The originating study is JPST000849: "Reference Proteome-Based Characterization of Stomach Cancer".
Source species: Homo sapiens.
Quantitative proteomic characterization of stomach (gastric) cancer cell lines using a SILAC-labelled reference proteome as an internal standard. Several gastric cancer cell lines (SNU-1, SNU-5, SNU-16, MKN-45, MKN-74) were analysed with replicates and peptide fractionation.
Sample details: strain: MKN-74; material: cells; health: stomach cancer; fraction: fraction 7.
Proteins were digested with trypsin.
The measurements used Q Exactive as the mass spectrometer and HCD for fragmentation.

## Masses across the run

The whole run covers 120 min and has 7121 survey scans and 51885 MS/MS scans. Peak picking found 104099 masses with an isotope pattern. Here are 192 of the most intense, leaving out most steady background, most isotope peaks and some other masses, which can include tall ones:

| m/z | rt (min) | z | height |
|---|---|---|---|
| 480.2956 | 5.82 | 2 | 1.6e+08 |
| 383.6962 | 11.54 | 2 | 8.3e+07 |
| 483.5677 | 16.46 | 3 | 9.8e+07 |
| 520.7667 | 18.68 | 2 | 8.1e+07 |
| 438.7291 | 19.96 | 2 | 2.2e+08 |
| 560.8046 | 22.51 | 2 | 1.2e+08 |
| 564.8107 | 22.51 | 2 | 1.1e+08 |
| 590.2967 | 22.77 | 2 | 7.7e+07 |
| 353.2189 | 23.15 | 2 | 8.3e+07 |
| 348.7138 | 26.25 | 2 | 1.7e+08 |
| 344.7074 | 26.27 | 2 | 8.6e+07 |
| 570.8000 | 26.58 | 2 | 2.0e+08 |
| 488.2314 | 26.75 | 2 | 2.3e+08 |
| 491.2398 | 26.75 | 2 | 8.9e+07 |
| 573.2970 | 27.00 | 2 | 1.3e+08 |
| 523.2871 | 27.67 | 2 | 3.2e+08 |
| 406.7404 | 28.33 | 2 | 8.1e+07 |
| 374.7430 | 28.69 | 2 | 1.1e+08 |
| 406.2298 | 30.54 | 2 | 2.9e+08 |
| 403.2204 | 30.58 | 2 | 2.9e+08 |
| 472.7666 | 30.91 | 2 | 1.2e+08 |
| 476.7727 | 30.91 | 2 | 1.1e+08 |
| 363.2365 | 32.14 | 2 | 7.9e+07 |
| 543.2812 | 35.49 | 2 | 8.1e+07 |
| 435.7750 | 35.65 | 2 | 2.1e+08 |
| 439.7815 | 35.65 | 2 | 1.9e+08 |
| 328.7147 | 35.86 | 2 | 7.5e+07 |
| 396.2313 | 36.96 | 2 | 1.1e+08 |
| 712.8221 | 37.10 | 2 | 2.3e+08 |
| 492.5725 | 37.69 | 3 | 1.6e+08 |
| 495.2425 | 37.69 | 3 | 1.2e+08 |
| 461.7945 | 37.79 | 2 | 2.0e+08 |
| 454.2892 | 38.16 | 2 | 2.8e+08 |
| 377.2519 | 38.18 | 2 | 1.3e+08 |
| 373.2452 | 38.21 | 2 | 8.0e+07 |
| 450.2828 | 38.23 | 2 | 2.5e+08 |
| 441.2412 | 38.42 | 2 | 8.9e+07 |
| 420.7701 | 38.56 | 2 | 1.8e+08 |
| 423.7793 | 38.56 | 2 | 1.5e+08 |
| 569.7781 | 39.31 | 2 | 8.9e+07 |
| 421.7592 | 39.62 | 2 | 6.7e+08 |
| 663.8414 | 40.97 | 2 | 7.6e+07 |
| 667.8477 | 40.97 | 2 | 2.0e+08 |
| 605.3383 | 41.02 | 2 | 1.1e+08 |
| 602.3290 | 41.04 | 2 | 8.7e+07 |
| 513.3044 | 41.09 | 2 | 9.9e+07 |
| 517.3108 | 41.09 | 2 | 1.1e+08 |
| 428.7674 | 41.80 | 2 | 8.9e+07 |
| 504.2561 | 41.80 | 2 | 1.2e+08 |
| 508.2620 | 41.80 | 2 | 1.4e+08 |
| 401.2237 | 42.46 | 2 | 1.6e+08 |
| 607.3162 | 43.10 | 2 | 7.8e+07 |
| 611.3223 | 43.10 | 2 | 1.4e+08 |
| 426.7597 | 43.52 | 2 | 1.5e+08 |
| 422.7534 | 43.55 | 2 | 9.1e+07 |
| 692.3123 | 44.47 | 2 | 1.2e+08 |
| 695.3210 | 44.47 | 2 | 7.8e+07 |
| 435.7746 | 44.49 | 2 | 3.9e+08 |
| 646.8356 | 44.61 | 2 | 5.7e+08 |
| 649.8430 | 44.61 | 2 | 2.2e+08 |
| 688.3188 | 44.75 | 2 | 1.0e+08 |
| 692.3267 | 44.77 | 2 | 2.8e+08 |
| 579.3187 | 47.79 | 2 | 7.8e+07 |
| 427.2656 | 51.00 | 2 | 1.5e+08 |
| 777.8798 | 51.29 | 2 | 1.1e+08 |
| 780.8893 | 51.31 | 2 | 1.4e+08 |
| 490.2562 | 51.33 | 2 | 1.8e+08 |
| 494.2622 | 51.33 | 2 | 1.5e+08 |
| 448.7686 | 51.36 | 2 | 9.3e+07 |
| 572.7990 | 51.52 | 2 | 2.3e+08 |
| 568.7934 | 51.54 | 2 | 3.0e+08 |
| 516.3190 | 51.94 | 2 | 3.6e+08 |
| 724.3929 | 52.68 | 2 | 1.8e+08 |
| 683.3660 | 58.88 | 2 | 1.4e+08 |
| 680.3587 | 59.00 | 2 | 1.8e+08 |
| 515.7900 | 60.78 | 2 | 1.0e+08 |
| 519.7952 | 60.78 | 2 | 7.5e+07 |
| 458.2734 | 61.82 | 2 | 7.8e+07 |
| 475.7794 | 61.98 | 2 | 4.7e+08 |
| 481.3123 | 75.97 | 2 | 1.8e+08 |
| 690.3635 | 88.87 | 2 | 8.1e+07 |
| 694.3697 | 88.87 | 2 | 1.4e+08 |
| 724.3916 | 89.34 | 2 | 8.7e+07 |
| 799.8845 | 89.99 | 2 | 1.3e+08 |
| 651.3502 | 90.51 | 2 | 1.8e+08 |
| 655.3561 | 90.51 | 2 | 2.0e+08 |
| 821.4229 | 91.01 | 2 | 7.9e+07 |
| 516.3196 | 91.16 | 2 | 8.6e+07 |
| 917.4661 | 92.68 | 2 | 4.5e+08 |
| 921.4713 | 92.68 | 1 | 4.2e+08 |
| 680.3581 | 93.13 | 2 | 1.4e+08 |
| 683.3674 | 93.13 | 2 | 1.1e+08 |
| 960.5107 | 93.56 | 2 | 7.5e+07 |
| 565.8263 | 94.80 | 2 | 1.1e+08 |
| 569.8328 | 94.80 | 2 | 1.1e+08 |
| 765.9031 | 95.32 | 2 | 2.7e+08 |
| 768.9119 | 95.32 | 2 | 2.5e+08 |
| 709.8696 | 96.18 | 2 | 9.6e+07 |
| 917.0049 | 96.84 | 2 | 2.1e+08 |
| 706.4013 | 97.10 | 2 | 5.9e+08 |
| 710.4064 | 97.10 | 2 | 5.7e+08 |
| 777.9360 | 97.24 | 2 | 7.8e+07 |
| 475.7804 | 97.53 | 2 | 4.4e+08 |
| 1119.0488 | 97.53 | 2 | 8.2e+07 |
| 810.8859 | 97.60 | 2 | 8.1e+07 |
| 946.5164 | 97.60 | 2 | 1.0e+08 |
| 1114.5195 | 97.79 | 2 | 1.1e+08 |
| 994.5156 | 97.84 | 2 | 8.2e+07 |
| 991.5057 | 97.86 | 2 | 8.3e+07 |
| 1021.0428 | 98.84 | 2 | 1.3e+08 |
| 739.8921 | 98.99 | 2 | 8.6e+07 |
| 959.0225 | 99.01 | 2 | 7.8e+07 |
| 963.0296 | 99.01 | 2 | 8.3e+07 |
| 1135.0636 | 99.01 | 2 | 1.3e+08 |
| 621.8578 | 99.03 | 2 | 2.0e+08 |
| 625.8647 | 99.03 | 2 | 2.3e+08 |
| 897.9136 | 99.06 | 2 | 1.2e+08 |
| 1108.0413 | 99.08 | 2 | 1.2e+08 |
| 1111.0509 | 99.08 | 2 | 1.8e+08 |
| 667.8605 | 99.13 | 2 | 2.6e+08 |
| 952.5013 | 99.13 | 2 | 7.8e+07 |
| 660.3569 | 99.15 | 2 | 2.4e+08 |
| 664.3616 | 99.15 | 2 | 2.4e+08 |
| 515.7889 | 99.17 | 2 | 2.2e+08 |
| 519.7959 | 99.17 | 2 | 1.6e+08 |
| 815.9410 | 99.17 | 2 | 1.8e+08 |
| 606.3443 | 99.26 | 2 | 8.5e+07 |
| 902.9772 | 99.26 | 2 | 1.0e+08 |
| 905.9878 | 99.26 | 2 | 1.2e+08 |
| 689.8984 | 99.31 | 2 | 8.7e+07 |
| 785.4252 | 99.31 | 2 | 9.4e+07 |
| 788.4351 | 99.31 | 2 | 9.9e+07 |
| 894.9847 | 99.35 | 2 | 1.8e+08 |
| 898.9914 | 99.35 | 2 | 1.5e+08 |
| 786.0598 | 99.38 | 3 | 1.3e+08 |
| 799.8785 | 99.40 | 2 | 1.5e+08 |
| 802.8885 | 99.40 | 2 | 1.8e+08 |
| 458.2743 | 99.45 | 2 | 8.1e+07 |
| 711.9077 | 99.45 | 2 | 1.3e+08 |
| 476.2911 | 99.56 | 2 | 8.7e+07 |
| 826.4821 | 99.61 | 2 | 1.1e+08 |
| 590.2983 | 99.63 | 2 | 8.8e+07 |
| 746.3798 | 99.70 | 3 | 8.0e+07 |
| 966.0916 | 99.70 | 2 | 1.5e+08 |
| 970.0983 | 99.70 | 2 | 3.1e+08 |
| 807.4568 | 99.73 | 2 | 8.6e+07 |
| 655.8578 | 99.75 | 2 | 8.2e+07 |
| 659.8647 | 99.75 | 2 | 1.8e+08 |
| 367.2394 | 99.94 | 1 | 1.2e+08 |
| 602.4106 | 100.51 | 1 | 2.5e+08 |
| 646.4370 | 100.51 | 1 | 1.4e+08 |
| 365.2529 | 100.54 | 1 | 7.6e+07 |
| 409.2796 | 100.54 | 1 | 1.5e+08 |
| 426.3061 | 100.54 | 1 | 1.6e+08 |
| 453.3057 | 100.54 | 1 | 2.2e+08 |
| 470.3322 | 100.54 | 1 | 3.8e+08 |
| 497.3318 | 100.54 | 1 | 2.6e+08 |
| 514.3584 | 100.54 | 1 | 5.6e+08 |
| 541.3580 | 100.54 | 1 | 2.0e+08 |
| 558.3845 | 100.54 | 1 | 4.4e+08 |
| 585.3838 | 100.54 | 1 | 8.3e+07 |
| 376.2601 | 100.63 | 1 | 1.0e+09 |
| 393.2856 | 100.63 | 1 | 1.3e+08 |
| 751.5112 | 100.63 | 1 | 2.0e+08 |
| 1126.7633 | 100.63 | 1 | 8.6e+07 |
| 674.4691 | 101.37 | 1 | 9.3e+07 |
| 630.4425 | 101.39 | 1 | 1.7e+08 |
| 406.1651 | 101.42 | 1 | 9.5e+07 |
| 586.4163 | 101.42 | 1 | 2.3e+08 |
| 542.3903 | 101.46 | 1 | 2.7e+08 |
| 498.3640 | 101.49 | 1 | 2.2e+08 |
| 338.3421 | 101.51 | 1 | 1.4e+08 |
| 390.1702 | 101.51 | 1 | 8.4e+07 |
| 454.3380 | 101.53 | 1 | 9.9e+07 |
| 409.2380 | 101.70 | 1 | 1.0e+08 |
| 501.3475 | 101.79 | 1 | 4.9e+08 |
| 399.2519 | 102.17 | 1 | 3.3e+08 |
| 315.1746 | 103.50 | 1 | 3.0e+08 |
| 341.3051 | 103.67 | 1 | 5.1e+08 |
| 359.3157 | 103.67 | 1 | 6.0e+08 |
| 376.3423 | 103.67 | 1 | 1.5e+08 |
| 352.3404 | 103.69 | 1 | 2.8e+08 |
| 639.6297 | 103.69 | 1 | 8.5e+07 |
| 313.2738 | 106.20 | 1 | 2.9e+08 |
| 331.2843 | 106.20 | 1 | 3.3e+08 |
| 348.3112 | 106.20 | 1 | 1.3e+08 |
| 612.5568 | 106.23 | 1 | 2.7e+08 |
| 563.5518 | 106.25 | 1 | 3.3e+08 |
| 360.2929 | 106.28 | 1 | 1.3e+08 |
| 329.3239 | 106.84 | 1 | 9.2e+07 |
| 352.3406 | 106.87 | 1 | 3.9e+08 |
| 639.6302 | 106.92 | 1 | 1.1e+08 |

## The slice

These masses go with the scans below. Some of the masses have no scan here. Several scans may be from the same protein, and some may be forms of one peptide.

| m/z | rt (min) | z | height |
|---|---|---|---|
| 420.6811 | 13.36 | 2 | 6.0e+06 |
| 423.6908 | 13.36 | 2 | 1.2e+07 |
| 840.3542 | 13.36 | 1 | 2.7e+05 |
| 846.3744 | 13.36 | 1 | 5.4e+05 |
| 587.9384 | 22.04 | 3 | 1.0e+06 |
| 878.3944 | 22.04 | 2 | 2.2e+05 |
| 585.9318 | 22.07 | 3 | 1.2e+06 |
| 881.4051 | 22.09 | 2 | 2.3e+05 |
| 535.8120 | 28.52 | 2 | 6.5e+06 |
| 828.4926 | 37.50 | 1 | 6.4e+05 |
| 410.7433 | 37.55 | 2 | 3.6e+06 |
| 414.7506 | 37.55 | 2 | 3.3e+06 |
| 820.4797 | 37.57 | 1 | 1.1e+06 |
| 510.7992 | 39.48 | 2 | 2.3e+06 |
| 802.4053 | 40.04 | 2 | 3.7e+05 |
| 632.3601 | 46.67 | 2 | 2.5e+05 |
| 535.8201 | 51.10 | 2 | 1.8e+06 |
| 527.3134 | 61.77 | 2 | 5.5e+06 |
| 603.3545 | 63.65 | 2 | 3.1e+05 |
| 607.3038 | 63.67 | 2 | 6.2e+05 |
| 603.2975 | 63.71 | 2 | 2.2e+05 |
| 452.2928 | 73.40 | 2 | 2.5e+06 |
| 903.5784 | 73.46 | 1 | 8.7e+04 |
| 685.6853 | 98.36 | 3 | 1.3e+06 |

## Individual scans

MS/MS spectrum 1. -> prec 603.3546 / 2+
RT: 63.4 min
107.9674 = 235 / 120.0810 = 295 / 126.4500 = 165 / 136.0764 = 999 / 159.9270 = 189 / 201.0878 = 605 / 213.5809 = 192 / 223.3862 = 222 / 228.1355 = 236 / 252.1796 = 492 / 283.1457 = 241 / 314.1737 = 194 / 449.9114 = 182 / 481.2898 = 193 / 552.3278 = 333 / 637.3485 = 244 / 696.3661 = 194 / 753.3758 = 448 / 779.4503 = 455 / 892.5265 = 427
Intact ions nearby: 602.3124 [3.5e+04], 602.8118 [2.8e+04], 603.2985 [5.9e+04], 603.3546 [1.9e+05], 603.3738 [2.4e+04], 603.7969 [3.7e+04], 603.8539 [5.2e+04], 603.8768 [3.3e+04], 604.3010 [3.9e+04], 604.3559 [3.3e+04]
ID: EAIINLATQPK[Label:13C(6)15N(2)]
Estimated probability: 99%
Source protein: Integrin beta-4 (ITGB4, P16144)
Annotation: y2+ at 252.1796, y4+ at 481.2898, y5+ at 552.3278, y7+ at 779.4503, y8+ at 892.5265, b2+ at 201.0878, b3+ at 314.1737, b6-NH3+ at 637.3485, int. IN at 228.1355

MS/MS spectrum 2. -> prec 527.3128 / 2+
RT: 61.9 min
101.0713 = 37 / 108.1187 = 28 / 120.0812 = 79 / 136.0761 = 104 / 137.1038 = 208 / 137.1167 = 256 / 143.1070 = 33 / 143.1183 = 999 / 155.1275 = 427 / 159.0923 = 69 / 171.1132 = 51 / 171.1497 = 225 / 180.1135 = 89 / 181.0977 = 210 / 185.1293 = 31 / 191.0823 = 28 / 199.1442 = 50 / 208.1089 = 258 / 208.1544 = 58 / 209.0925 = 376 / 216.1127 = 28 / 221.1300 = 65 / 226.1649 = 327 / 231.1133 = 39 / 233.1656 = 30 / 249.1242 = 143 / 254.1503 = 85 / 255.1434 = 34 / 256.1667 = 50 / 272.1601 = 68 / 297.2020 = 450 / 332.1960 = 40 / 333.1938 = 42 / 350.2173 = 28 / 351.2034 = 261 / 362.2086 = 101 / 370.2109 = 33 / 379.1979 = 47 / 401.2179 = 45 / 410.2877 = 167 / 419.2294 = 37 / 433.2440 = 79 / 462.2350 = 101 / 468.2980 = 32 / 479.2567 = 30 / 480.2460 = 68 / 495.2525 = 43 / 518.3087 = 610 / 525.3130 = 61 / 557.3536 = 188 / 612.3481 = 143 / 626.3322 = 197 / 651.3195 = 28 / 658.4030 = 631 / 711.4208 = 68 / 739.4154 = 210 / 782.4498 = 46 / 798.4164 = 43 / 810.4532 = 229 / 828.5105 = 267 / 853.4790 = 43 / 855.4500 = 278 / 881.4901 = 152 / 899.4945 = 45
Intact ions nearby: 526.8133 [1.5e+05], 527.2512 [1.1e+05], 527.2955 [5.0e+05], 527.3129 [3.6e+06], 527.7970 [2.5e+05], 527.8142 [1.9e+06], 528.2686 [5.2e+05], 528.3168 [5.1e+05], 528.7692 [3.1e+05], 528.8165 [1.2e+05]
ID: QPGITFIAAK[Label:13C(6)15N(2)]
Estimated probability: 99%
Source protein: Cathepsin D (CTSD, P07339)
Annotation: y1+ at 155.1275, y2+ at 226.1649, y3+ at 297.2020, y4+ at 410.2877, y5+ at 557.3536, y6+ at 658.4030, y8+ at 828.5105, b9+ at 899.4945, y1-H2O+ at 137.1167, y2-H2O+ at 208.1544, b2-H2O+ at 208.1089, b2-NH3+ at 209.0925, b4-NH3+ at 379.1979, b5-NH3+ at 480.2460, b6-H2O+ at 626.3322, b7-H2O+ at 739.4154, b8-H2O+ at 810.4532, b9-H2O+ at 881.4901, a1+ at 101.0713, a3+ at 255.1434, p-H2O++ at 518.3087, int. GI-CO at 143.1183, int. GI at 171.1132, int. IA at 185.1293, int. TF-CO at 221.1300, int. TF-H2O at 231.1133, int. TF at 249.1242, int. GIT-H2O at 254.1503, int. IAA at 256.1667, int. GIT at 272.1601, int. FIA at 332.1960, int. ITF at 362.2086, int. GITF at 419.2294, int. TFIA at 433.2440, immonium F at 120.0812

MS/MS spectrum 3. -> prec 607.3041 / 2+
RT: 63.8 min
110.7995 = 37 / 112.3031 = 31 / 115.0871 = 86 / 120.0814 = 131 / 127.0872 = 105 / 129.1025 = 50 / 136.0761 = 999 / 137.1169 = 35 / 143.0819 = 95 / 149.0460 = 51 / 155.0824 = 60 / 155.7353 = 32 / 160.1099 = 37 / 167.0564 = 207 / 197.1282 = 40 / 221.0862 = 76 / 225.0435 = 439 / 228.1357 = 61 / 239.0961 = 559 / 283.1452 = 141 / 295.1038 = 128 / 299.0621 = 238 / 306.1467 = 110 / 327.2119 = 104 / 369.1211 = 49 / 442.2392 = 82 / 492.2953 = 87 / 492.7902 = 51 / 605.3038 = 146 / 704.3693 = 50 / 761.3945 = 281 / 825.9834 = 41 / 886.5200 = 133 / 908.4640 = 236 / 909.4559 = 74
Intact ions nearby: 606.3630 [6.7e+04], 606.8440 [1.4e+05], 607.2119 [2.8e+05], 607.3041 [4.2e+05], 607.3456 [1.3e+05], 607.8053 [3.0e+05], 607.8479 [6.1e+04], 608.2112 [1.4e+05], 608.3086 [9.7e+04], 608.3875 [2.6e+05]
ID: AAYFGVYDTAK[Label:13C(6)15N(2)]
Estimated probability: 99%
Source protein: ADP/ATP translocase 3 (SLC25A6, P12236) (or a close relative)
Annotation: y3+ at 327.2119, y4+ at 442.2392, y5+ at 605.3038, y6+ at 704.3693, y7+ at 761.3945, y8+ at 908.4640, b2+ at 143.0819, b3+ at 306.1467, y1-H2O+ at 137.1169, a2+ at 115.0871, immonium F at 120.0814, immonium Y at 136.0761

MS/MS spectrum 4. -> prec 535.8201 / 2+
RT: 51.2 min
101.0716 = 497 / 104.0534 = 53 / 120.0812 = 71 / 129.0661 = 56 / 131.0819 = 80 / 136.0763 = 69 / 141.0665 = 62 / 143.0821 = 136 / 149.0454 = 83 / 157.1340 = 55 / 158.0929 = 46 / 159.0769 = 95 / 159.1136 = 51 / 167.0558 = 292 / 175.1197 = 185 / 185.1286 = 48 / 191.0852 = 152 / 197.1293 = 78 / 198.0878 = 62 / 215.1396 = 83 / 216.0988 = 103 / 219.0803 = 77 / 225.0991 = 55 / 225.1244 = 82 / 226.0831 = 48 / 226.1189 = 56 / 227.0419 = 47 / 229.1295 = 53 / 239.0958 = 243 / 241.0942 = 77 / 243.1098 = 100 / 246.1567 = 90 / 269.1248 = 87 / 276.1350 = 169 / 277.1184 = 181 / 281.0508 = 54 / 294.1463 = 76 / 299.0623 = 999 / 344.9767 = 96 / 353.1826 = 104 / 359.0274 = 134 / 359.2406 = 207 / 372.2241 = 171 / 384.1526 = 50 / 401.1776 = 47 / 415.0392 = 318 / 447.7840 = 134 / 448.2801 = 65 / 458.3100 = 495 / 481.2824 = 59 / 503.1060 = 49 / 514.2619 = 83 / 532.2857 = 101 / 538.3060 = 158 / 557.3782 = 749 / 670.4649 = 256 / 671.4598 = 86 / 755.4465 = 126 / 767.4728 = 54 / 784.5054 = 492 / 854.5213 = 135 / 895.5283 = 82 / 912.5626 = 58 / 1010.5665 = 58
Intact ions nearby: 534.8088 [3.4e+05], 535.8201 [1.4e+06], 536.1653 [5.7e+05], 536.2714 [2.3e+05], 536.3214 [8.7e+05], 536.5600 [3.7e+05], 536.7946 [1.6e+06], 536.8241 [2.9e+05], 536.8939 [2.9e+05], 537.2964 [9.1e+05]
ID: ASQNLVVLAR
Estimated probability: 99%
Source protein: Protein unc-45 homolog A (UNC45A, Q9H3U1)
Annotation: y1+ at 175.1197, y2+ at 246.1567, y3+ at 359.2406, y4+ at 458.3100, y5+ at 557.3782, y6+ at 670.4649, y7+ at 784.5054, y8+ at 912.5626, b2+ at 159.0769, b4+ at 401.1776, b5+ at 514.2619, y1-NH3+ at 158.0929, y2-NH3+ at 229.1295, y7-NH3+ at 767.4728, b2-H2O+ at 141.0665, b3-H2O+ at 269.1248, b4-NH3+ at 384.1526, a2+ at 131.0819, immonium Q at 101.0716

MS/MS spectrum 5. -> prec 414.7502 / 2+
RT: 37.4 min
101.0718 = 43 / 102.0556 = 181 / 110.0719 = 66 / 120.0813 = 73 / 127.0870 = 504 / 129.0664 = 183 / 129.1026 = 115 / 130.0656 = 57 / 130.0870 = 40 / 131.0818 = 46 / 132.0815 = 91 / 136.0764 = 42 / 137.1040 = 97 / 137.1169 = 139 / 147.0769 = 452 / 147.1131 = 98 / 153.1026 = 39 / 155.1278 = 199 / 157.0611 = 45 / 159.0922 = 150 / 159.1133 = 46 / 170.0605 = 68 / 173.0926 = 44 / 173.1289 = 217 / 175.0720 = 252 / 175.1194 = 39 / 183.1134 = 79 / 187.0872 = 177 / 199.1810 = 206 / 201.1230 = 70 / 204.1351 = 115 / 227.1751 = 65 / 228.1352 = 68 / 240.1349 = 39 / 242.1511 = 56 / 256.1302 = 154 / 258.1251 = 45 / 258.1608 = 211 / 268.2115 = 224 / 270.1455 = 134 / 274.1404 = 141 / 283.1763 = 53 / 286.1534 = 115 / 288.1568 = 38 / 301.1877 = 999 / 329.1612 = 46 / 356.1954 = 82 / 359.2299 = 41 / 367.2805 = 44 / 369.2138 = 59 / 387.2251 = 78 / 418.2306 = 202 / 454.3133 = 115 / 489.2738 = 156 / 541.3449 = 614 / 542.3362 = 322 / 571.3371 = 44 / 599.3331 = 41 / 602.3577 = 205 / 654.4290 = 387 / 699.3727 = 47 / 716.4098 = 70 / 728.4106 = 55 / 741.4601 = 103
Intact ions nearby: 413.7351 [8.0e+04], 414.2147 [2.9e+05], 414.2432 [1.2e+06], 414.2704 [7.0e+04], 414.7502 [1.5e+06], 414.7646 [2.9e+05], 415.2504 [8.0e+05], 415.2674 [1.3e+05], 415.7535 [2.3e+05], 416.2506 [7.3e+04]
ID: SSISSVLK[Label:13C(6)15N(2)]
Estimated probability: 99%
Source protein: RNA-binding protein FXR2 (FXR2, P51116) (or a close relative)
Annotation: y1+ at 155.1278, y2+ at 268.2115, y3+ at 367.2805, y4+ at 454.3133, y5+ at 541.3449, y6+ at 654.4290, y7+ at 741.4601, b2+ at 175.0720, b3+ at 288.1568, y1-H2O+ at 137.1169, b2-H2O+ at 157.0611, b3-H2O+ at 270.1455, a2+ at 147.0769, int. SSV-H2O at 256.1302, int. SSV at 274.1404, int. ISSV at 387.2251

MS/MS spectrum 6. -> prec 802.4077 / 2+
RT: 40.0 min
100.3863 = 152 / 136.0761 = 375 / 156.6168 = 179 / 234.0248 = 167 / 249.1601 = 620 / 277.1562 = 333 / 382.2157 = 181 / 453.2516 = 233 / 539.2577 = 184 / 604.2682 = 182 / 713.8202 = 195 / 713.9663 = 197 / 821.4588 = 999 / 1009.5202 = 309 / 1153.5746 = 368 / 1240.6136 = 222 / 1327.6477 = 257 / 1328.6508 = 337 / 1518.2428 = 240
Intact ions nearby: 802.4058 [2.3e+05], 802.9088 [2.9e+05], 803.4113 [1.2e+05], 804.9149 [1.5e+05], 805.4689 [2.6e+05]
ID: LYSSGSSTPTGLAGGSR[Label:13C(6)]
Estimated probability: 90%
Source protein: Signal-induced proliferation-associated 1-like protein 3 (SIPA1L3, O60292)
Annotation: y4+ at 382.2157, y5+ at 453.2516, y9+ at 821.4588, y11+ at 1009.5202, y13+ at 1153.5746, y14+ at 1240.6136, y15+ at 1327.6477, b2+ at 277.1562, a2+ at 249.1601, immonium Y at 136.0761, y15+ isotope at 1328.6508

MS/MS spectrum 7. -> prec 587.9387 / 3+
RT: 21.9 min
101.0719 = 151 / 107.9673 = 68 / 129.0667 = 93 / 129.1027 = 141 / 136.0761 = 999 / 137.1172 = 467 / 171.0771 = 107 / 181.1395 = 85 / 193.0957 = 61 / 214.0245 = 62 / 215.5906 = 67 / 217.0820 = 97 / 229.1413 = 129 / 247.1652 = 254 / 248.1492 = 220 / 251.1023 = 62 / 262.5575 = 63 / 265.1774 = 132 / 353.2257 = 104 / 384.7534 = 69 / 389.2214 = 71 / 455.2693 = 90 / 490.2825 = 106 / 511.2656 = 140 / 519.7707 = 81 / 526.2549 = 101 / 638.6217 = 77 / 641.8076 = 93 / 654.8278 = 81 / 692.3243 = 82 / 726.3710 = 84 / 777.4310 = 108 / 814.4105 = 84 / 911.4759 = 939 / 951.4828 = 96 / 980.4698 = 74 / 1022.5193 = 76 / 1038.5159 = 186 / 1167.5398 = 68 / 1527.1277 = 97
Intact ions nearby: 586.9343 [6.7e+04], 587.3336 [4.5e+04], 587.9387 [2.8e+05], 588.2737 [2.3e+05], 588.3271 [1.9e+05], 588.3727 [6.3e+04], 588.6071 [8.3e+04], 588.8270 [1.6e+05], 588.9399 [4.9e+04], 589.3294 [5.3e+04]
ID: AGYSTDESSSSSLHATR[Label:13C(6)]
Estimated probability: 99%
Source protein: RNA-binding protein FXR2 (FXR2, P51116)
Annotation: y1+ at 181.1395, y3+ at 353.2257, y4+ at 490.2825, y7+ at 777.4310, y7++ at 389.2214, y9+ at 951.4828, y10+ at 1038.5159, y10++ at 519.7707, y12++ at 641.8076, y13++ at 692.3243, b2+ at 129.0667, a2+ at 101.0719, immonium Y at 136.0761

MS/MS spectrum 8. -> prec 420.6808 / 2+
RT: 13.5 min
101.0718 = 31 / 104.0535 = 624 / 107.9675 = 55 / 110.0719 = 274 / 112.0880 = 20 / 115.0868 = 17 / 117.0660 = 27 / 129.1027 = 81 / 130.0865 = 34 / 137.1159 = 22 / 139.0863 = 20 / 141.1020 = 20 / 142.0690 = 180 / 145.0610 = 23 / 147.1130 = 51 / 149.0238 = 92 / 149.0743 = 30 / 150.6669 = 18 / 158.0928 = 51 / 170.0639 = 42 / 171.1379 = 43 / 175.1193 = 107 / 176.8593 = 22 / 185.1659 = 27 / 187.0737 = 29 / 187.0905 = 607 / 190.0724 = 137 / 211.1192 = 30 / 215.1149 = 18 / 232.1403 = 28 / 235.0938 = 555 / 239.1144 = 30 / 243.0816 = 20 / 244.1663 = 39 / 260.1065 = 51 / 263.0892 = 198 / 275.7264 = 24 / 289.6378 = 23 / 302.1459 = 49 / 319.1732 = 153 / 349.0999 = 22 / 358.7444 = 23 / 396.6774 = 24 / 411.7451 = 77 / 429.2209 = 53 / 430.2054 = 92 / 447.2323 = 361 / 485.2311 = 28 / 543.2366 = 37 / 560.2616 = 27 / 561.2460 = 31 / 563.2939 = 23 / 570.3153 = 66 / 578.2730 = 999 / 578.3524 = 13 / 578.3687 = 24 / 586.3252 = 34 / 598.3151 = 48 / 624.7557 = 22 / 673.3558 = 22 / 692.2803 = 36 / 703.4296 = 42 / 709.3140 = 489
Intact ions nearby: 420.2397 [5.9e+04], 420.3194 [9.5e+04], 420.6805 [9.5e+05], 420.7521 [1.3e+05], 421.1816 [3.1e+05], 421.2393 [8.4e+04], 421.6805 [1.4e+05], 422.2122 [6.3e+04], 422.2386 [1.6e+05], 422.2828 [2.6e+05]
ID: MMMQSGR
Estimated probability: 99%
Source protein: ADP/ATP translocase 3 (SLC25A6, P12236) (or a close relative)
Annotation: y1+ at 175.1193, y2+ at 232.1403, y3+ at 319.1732, y4+ at 447.2323, y5+ at 578.2730, y5++ at 289.6378, y6+ at 709.3140, b2+ at 263.0892, y1-NH3+ at 158.0928, y2-NH3+ at 215.1149, y3-NH3+ at 302.1459, y4-H2O+ at 429.2209, y4-NH3+ at 430.2054, y5-H2O+ at 560.2616, y5-NH3+ at 561.2460, y6-NH3+ at 692.2803, a2+ at 235.0938, int. SG-CO at 117.0660, int. SG at 145.0610, int. MQ at 260.1065, immonium Q at 101.0718, immonium M at 104.0535, immonium R-NH3 at 112.0880

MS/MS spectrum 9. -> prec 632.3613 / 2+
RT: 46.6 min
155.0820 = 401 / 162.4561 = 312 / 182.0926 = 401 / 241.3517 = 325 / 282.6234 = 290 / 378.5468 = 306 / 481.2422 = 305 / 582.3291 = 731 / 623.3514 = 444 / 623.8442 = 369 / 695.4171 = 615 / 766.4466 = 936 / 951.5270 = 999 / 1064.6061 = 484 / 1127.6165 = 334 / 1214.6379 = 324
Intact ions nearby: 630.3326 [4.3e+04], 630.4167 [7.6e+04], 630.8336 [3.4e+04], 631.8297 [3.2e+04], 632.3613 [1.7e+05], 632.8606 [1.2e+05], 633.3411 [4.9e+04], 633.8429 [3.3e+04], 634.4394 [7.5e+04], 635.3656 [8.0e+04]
ID: QAINAALTQATR[Label:13C(6)]
Estimated probability: 90%
Source protein: Cadherin-related family member 2 (CDHR2, Q9BYE9)
Annotation: y5+ at 582.3291, y6+ at 695.4171, y7+ at 766.4466, y9+ at 951.5270, y10+ at 1064.6061, b2-H2O+ at 182.0926, b5-NH3+ at 481.2422, p-H2O++ at 623.3514, p-NH3++ at 623.8442

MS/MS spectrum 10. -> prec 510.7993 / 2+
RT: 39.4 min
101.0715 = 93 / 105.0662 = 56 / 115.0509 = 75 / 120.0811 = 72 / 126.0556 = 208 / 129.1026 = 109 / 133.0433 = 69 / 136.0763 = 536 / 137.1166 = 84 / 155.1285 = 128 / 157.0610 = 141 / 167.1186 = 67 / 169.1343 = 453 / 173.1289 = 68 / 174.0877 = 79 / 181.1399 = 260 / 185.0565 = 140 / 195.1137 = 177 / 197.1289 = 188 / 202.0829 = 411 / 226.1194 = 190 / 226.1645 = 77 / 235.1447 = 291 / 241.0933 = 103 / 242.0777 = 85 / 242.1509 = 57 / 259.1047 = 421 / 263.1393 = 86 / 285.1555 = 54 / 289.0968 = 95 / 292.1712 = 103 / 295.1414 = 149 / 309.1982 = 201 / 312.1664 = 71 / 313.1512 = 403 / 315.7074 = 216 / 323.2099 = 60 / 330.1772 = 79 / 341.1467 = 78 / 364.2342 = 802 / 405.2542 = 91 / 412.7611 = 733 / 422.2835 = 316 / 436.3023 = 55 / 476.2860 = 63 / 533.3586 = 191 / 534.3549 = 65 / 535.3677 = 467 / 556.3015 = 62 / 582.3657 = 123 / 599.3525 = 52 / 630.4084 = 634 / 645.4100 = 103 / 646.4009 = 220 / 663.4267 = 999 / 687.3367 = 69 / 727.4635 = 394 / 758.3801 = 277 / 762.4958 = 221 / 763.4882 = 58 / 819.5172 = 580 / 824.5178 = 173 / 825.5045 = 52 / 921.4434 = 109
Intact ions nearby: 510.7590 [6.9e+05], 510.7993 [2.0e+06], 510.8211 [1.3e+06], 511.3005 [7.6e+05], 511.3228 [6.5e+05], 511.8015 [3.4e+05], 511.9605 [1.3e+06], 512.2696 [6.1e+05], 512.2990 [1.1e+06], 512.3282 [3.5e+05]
ID: SNGVQLLQR[Label:13C(6)]
Estimated probability: 99%
Source protein: Protein unc-45 homolog A (UNC45A, Q9H3U1)
Annotation: y1+ at 181.1399, y2+ at 309.1982, y3+ at 422.2835, y4+ at 535.3677, y5+ at 663.4267, y6+ at 762.4958, y7+ at 819.5172, b2+ at 202.0829, b3+ at 259.1047, y2-NH3+ at 292.1712, y3-NH3+ at 405.2542, y5-NH3+ at 646.4009, b2-NH3+ at 185.0565, b3-H2O+ at 241.0933, b3-NH3+ at 242.0777, b4-NH3+ at 341.1467, a2+ at 174.0877, int. GVQ at 285.1555, immonium Q at 101.0715

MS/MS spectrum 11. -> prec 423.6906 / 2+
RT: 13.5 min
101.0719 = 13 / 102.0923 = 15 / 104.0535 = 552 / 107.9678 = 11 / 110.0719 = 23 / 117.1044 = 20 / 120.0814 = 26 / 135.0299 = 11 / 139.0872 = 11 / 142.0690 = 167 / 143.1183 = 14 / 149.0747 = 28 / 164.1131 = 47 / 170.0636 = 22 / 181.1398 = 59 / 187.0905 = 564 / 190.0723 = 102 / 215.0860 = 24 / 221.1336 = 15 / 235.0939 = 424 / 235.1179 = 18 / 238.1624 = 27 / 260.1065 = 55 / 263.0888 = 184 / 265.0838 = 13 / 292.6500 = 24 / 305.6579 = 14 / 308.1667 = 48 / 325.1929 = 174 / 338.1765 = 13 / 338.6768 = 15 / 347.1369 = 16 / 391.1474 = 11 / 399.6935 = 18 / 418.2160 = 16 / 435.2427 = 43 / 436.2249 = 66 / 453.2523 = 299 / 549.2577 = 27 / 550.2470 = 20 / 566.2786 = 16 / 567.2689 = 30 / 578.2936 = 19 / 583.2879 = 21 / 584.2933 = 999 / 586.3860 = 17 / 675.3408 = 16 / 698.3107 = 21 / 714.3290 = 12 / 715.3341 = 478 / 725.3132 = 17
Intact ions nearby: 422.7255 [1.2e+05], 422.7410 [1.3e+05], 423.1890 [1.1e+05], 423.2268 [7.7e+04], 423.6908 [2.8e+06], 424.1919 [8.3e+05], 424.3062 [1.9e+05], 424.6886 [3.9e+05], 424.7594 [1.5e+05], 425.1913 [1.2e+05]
Relative to scan 8, the neutral mass is about 6.02 Da heavier. The peaks in common include that scan's b2+. Shifted by that mass: scan 8's y1+ to 181.1398, y2+ to 238.1624, y3+ to 325.1929, y4+ to 453.2523, y5+ to 584.2933.
ID: MMMQSGR[Label:13C(6)]
Estimated probability: 99%
Source protein: ADP/ATP translocase 3 (SLC25A6, P12236) (or a close relative)
Annotation: y1+ at 181.1398, y2+ at 238.1624, y3+ at 325.1929, y4+ at 453.2523, y5+ at 584.2933, y5++ at 292.6500, y6+ at 715.3341, b2+ at 263.0888, y1-NH3+ at 164.1131, y2-NH3+ at 221.1336, y3-NH3+ at 308.1667, y4-H2O+ at 435.2427, y4-NH3+ at 436.2249, y5-H2O+ at 566.2786, y5-NH3+ at 567.2689, y6-NH3+ at 698.3107, a2+ at 235.0939, int. MQ at 260.1065, int. MQS at 347.1369, int. MMQ at 391.1474, immonium Q at 101.0719, immonium M at 104.0535

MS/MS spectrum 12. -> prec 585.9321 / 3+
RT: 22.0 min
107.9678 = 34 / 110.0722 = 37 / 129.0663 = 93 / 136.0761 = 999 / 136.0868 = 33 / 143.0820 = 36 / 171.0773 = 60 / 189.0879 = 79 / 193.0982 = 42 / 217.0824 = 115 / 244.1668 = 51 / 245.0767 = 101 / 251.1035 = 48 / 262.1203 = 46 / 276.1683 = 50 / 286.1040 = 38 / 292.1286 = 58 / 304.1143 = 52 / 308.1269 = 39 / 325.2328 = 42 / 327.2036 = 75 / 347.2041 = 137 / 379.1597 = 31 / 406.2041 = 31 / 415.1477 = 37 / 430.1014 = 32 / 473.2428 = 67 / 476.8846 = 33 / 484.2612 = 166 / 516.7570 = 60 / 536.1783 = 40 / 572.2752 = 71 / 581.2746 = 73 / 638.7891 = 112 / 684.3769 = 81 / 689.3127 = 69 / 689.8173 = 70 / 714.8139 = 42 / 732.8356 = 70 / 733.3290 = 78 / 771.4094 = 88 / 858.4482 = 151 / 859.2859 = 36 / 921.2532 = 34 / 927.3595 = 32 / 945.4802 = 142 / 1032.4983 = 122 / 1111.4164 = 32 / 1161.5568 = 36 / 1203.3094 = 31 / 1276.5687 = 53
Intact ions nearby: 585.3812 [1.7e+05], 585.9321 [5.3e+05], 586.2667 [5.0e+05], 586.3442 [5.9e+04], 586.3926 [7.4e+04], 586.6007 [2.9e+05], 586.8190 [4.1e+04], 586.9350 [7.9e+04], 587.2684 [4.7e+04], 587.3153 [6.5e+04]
Compared with scan 7, the neutral mass is about 6.02 Da lighter. The peaks in common include that scan's b2+. Shifted by that mass: scan 7's y3+ to 347.2041, y4+ to 484.2612, y7+ to 771.4094, y9+ to 945.4802, y10+ to 1032.4983.
ID: AGYSTDESSSSSLHATR
Estimated probability: 99%
Source protein: RNA-binding protein FXR2 (FXR2, P51116)
Annotation: y2+ at 276.1683, y3+ at 347.2041, y4+ at 484.2612, y6+ at 684.3769, y7+ at 771.4094, y8+ at 858.4482, y9+ at 945.4802, y9++ at 473.2428, y10+ at 1032.4983, y10++ at 516.7570, y11+ at 1161.5568, y11++ at 581.2746, y12+ at 1276.5687, y12++ at 638.7891, y13++ at 689.3127, y14++ at 732.8356, b2+ at 129.0663, b3+ at 292.1286, b4+ at 379.1597, y11-H2O++ at 572.2752, int. ST-H2O at 171.0773, int. ST at 189.0879, int. TD at 217.0824, int. DE at 245.0767, int. YS at 251.1035, int. STD-H2O at 286.1040, int. STD at 304.1143, immonium H at 110.0722, immonium Y at 136.0761, y13++ isotope at 689.8173

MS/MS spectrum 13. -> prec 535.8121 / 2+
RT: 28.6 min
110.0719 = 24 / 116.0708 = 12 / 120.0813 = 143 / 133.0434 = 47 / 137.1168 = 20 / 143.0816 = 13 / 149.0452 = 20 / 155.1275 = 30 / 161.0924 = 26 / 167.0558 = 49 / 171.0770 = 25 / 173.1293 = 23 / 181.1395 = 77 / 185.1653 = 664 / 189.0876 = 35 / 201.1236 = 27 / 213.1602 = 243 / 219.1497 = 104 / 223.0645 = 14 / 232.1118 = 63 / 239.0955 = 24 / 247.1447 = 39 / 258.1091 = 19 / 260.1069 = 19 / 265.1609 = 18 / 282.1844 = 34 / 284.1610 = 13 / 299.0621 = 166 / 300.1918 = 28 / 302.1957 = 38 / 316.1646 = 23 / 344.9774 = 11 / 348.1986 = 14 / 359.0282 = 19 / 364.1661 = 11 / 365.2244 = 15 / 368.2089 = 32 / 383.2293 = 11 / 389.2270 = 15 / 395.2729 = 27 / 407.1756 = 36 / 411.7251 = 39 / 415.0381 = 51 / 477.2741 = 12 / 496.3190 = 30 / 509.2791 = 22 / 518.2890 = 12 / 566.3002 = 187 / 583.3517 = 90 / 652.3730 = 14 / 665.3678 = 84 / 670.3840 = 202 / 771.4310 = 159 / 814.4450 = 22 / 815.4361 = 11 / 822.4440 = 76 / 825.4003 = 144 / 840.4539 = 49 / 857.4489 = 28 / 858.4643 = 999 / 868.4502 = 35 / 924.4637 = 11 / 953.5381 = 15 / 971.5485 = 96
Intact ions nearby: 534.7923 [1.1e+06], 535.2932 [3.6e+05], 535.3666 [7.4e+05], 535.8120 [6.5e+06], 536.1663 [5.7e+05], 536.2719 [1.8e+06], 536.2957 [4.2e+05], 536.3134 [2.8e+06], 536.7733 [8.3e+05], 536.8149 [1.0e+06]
ID: VLSTSSTLTR[Label:13C(6)]
Estimated probability: 99%
Source protein: Integrin beta-4 (ITGB4, P16144)
Annotation: y1+ at 181.1395, y2+ at 282.1844, y3+ at 395.2729, y4+ at 496.3190, y5+ at 583.3517, y6+ at 670.3840, y7+ at 771.4310, y8+ at 858.4643, y9+ at 971.5485, b2+ at 213.1602, b3+ at 300.1918, y2-NH3+ at 265.1609, y6-H2O+ at 652.3730, y8-H2O+ at 840.4539, y9-H2O+ at 953.5381, y9-H2O++ at 477.2741, b4-H2O+ at 383.2293, a2+ at 185.1653, int. ST-CO at 161.0924, int. ST-H2O at 171.0770, int. LS-CO at 173.1293, int. ST at 189.0876, int. LS at 201.1236

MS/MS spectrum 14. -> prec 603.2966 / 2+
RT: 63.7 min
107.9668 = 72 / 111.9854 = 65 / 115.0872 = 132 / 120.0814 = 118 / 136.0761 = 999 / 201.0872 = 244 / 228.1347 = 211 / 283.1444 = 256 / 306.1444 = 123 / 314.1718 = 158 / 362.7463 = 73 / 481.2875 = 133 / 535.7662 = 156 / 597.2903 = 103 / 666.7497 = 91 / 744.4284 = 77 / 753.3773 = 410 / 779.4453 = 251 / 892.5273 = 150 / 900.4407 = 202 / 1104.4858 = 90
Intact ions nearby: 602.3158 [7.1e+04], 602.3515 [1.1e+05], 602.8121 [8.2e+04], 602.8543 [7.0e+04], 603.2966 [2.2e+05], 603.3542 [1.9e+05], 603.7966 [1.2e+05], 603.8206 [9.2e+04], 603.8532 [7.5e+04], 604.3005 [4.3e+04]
Against scan 3, this peptide measures about 8.01 Da lighter. Recurring here: that scan's b3+. Shifted by that mass: scan 3's y5+ to 597.2903, y7+ to 753.3773, y8+ to 900.4407.
ID: AAYFGVYDTAK
Estimated probability: 90%
Source protein: ADP/ATP translocase 3 (SLC25A6, P12236) (or a close relative)
Annotation: y5+ at 597.2903, y7+ at 753.3773, y8+ at 900.4407, b3+ at 306.1444, a2+ at 115.0872, immonium F at 120.0814, immonium Y at 136.0761

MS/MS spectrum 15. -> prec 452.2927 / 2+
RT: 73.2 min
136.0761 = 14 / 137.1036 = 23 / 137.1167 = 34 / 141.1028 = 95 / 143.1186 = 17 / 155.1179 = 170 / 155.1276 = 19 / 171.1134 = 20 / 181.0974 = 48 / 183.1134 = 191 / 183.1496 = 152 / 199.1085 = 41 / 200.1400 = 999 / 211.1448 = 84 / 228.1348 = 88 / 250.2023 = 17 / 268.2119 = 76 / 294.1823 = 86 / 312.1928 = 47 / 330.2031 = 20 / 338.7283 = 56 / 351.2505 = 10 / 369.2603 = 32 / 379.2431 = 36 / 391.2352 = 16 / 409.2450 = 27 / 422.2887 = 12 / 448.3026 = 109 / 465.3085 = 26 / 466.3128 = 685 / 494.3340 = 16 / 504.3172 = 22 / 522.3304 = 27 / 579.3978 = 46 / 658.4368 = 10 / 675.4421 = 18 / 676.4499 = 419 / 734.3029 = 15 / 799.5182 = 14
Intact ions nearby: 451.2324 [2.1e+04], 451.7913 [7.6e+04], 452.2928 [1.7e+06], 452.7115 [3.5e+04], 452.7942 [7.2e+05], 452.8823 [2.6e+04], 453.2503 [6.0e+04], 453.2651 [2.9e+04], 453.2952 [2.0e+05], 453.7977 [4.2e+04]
ID: NIPIPTLK[Label:13C(6)15N(2)]
Estimated probability: 99%
Source protein: Tropomodulin-3 (TMOD3, Q9NYL9) (or a close relative)
Annotation: y1+ at 155.1276, y2+ at 268.2119, y3+ at 369.2603, y4+ at 466.3128, y5+ at 579.3978, y6+ at 676.4499, y6++ at 338.7283, b2+ at 228.1348, y1-H2O+ at 137.1167, y2-H2O+ at 250.2023, y3-H2O+ at 351.2505, y4-H2O+ at 448.3026, y6-H2O+ at 658.4368, a2+ at 200.1400, int. PT-CO at 171.1134, int. PT-H2O at 181.0974, int. IP-CO at 183.1496, int. PT at 199.1085, int. IP at 211.1448, int. IPT-H2O at 294.1823, int. IPT at 312.1928, int. PIPT at 409.2450, int. PIPTL at 522.3304

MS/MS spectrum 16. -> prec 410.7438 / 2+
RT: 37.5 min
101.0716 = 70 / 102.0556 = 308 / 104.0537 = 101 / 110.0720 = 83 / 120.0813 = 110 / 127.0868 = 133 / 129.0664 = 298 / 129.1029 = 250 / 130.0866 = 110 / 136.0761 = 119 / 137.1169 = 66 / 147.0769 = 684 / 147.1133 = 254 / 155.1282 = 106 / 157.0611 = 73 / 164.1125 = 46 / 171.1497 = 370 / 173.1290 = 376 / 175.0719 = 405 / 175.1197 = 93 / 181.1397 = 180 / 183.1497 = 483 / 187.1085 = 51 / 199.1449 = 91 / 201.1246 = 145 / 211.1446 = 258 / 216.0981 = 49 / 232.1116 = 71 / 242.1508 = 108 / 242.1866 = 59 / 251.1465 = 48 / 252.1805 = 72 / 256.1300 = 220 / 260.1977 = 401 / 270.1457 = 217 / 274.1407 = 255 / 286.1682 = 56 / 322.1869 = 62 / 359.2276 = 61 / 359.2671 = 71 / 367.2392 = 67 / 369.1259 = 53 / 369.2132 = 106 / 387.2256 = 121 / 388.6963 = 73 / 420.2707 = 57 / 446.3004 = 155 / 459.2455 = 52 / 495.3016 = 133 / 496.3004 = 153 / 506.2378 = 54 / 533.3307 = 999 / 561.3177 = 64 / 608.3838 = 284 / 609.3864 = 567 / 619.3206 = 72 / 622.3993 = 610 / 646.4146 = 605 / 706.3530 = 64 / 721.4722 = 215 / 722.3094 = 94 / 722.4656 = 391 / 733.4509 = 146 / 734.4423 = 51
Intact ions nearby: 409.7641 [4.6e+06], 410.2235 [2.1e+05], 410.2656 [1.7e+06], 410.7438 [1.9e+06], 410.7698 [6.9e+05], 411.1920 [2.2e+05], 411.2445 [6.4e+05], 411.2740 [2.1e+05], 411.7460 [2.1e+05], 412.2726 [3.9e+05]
Against scan 5, this peptide measures about 8.01 Da lighter. Shared peaks include that scan's b2+. Moved by the same mass: that scan's y1+ to 147.1133, y2+ to 260.1977, y3+ to 359.2671, y4+ to 446.3004, y5+ to 533.3307.
ID: SSISSVLK
Estimated probability: 99%
Source protein: RNA-binding protein FXR2 (FXR2, P51116) (or a close relative)
Annotation: y1+ at 147.1133, y2+ at 260.1977, y3+ at 359.2671, y4+ at 446.3004, y5+ at 533.3307, y6+ at 646.4146, y7+ at 733.4509, b2+ at 175.0719, y1-H2O+ at 129.1029, y1-NH3+ at 130.0866, y2-H2O+ at 242.1866, b2-H2O+ at 157.0611, b3-H2O+ at 270.1457, a2+ at 147.0769, int. SSV-H2O at 256.1300, int. SSV at 274.1407, int. ISSV at 387.2256

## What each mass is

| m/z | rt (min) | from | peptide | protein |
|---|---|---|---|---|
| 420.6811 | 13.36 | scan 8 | MMMQSGR | SLC25A6 (or a close relative) |
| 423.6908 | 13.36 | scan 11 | MMMQSGR[Label:13C(6)] | SLC25A6 (or a close relative) |
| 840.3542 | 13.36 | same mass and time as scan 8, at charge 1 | MMMQSGR | SLC25A6 (or a close relative) |
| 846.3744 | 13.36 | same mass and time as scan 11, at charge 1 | MMMQSGR[Label:13C(6)] | SLC25A6 (or a close relative) |
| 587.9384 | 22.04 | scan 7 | AGYSTDESSSSSLHATR[Label:13C(6)] | FXR2 |
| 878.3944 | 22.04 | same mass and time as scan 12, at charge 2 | AGYSTDESSSSSLHATR | FXR2 |
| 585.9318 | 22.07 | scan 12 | AGYSTDESSSSSLHATR | FXR2 |
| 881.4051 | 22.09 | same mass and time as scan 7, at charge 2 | AGYSTDESSSSSLHATR[Label:13C(6)] | FXR2 |
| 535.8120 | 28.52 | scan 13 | VLSTSSTLTR[Label:13C(6)] | ITGB4 |
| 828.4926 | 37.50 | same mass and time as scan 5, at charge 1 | SSISSVLK[Label:13C(6)15N(2)] | FXR2 (or a close relative) |
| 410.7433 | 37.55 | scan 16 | SSISSVLK | FXR2 (or a close relative) |
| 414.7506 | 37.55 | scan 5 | SSISSVLK[Label:13C(6)15N(2)] | FXR2 (or a close relative) |
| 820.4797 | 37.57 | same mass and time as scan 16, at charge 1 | SSISSVLK | FXR2 (or a close relative) |
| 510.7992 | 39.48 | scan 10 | SNGVQLLQR[Label:13C(6)] | UNC45A |
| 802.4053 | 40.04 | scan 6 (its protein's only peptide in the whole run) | LYSSGSSTPTGLAGGSR[Label:13C(6)] | SIPA1L3 (rests on one peptide) |
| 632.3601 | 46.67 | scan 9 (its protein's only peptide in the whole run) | QAINAALTQATR[Label:13C(6)] | CDHR2 (rests on one peptide) |
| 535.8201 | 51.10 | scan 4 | ASQNLVVLAR | UNC45A |
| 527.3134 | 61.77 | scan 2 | QPGITFIAAK[Label:13C(6)15N(2)] | CTSD |
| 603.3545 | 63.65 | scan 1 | EAIINLATQPK[Label:13C(6)15N(2)] | ITGB4 |
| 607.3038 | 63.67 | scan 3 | AAYFGVYDTAK[Label:13C(6)15N(2)] | SLC25A6 (or a close relative) |
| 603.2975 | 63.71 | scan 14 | AAYFGVYDTAK | SLC25A6 (or a close relative) |
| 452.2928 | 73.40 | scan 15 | NIPIPTLK[Label:13C(6)15N(2)] | TMOD3 (or a close relative) |
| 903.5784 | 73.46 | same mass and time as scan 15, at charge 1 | NIPIPTLK[Label:13C(6)15N(2)] | TMOD3 (or a close relative) |
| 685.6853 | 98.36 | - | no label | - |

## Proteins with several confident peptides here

- Scans 1 and 13: 2 peptides of Integrin beta-4 (ITGB4, P16144). These scans cover residues 1311-1321 and 1481-1490 of its 1822 residues.
- Scans 3, 8, 11 and 14: 2 peptides of ADP/ATP translocase 3 (SLC25A6, P12236). These scans cover residues 189-199 and 238-244 of its 298 residues. Each could also come from a close relative.
- Scans 4 and 10: 2 peptides of Protein unc-45 homolog A (UNC45A, Q9H3U1). These scans cover residues 174-183 and 194-202 of its 944 residues.
- Scans 5, 7, 12 and 16: 2 peptides of RNA-binding protein FXR2 (FXR2, P51116). These scans cover residues 407-423 and 505-512 of its 673 residues. 1 of the peptides could also come from a close relative.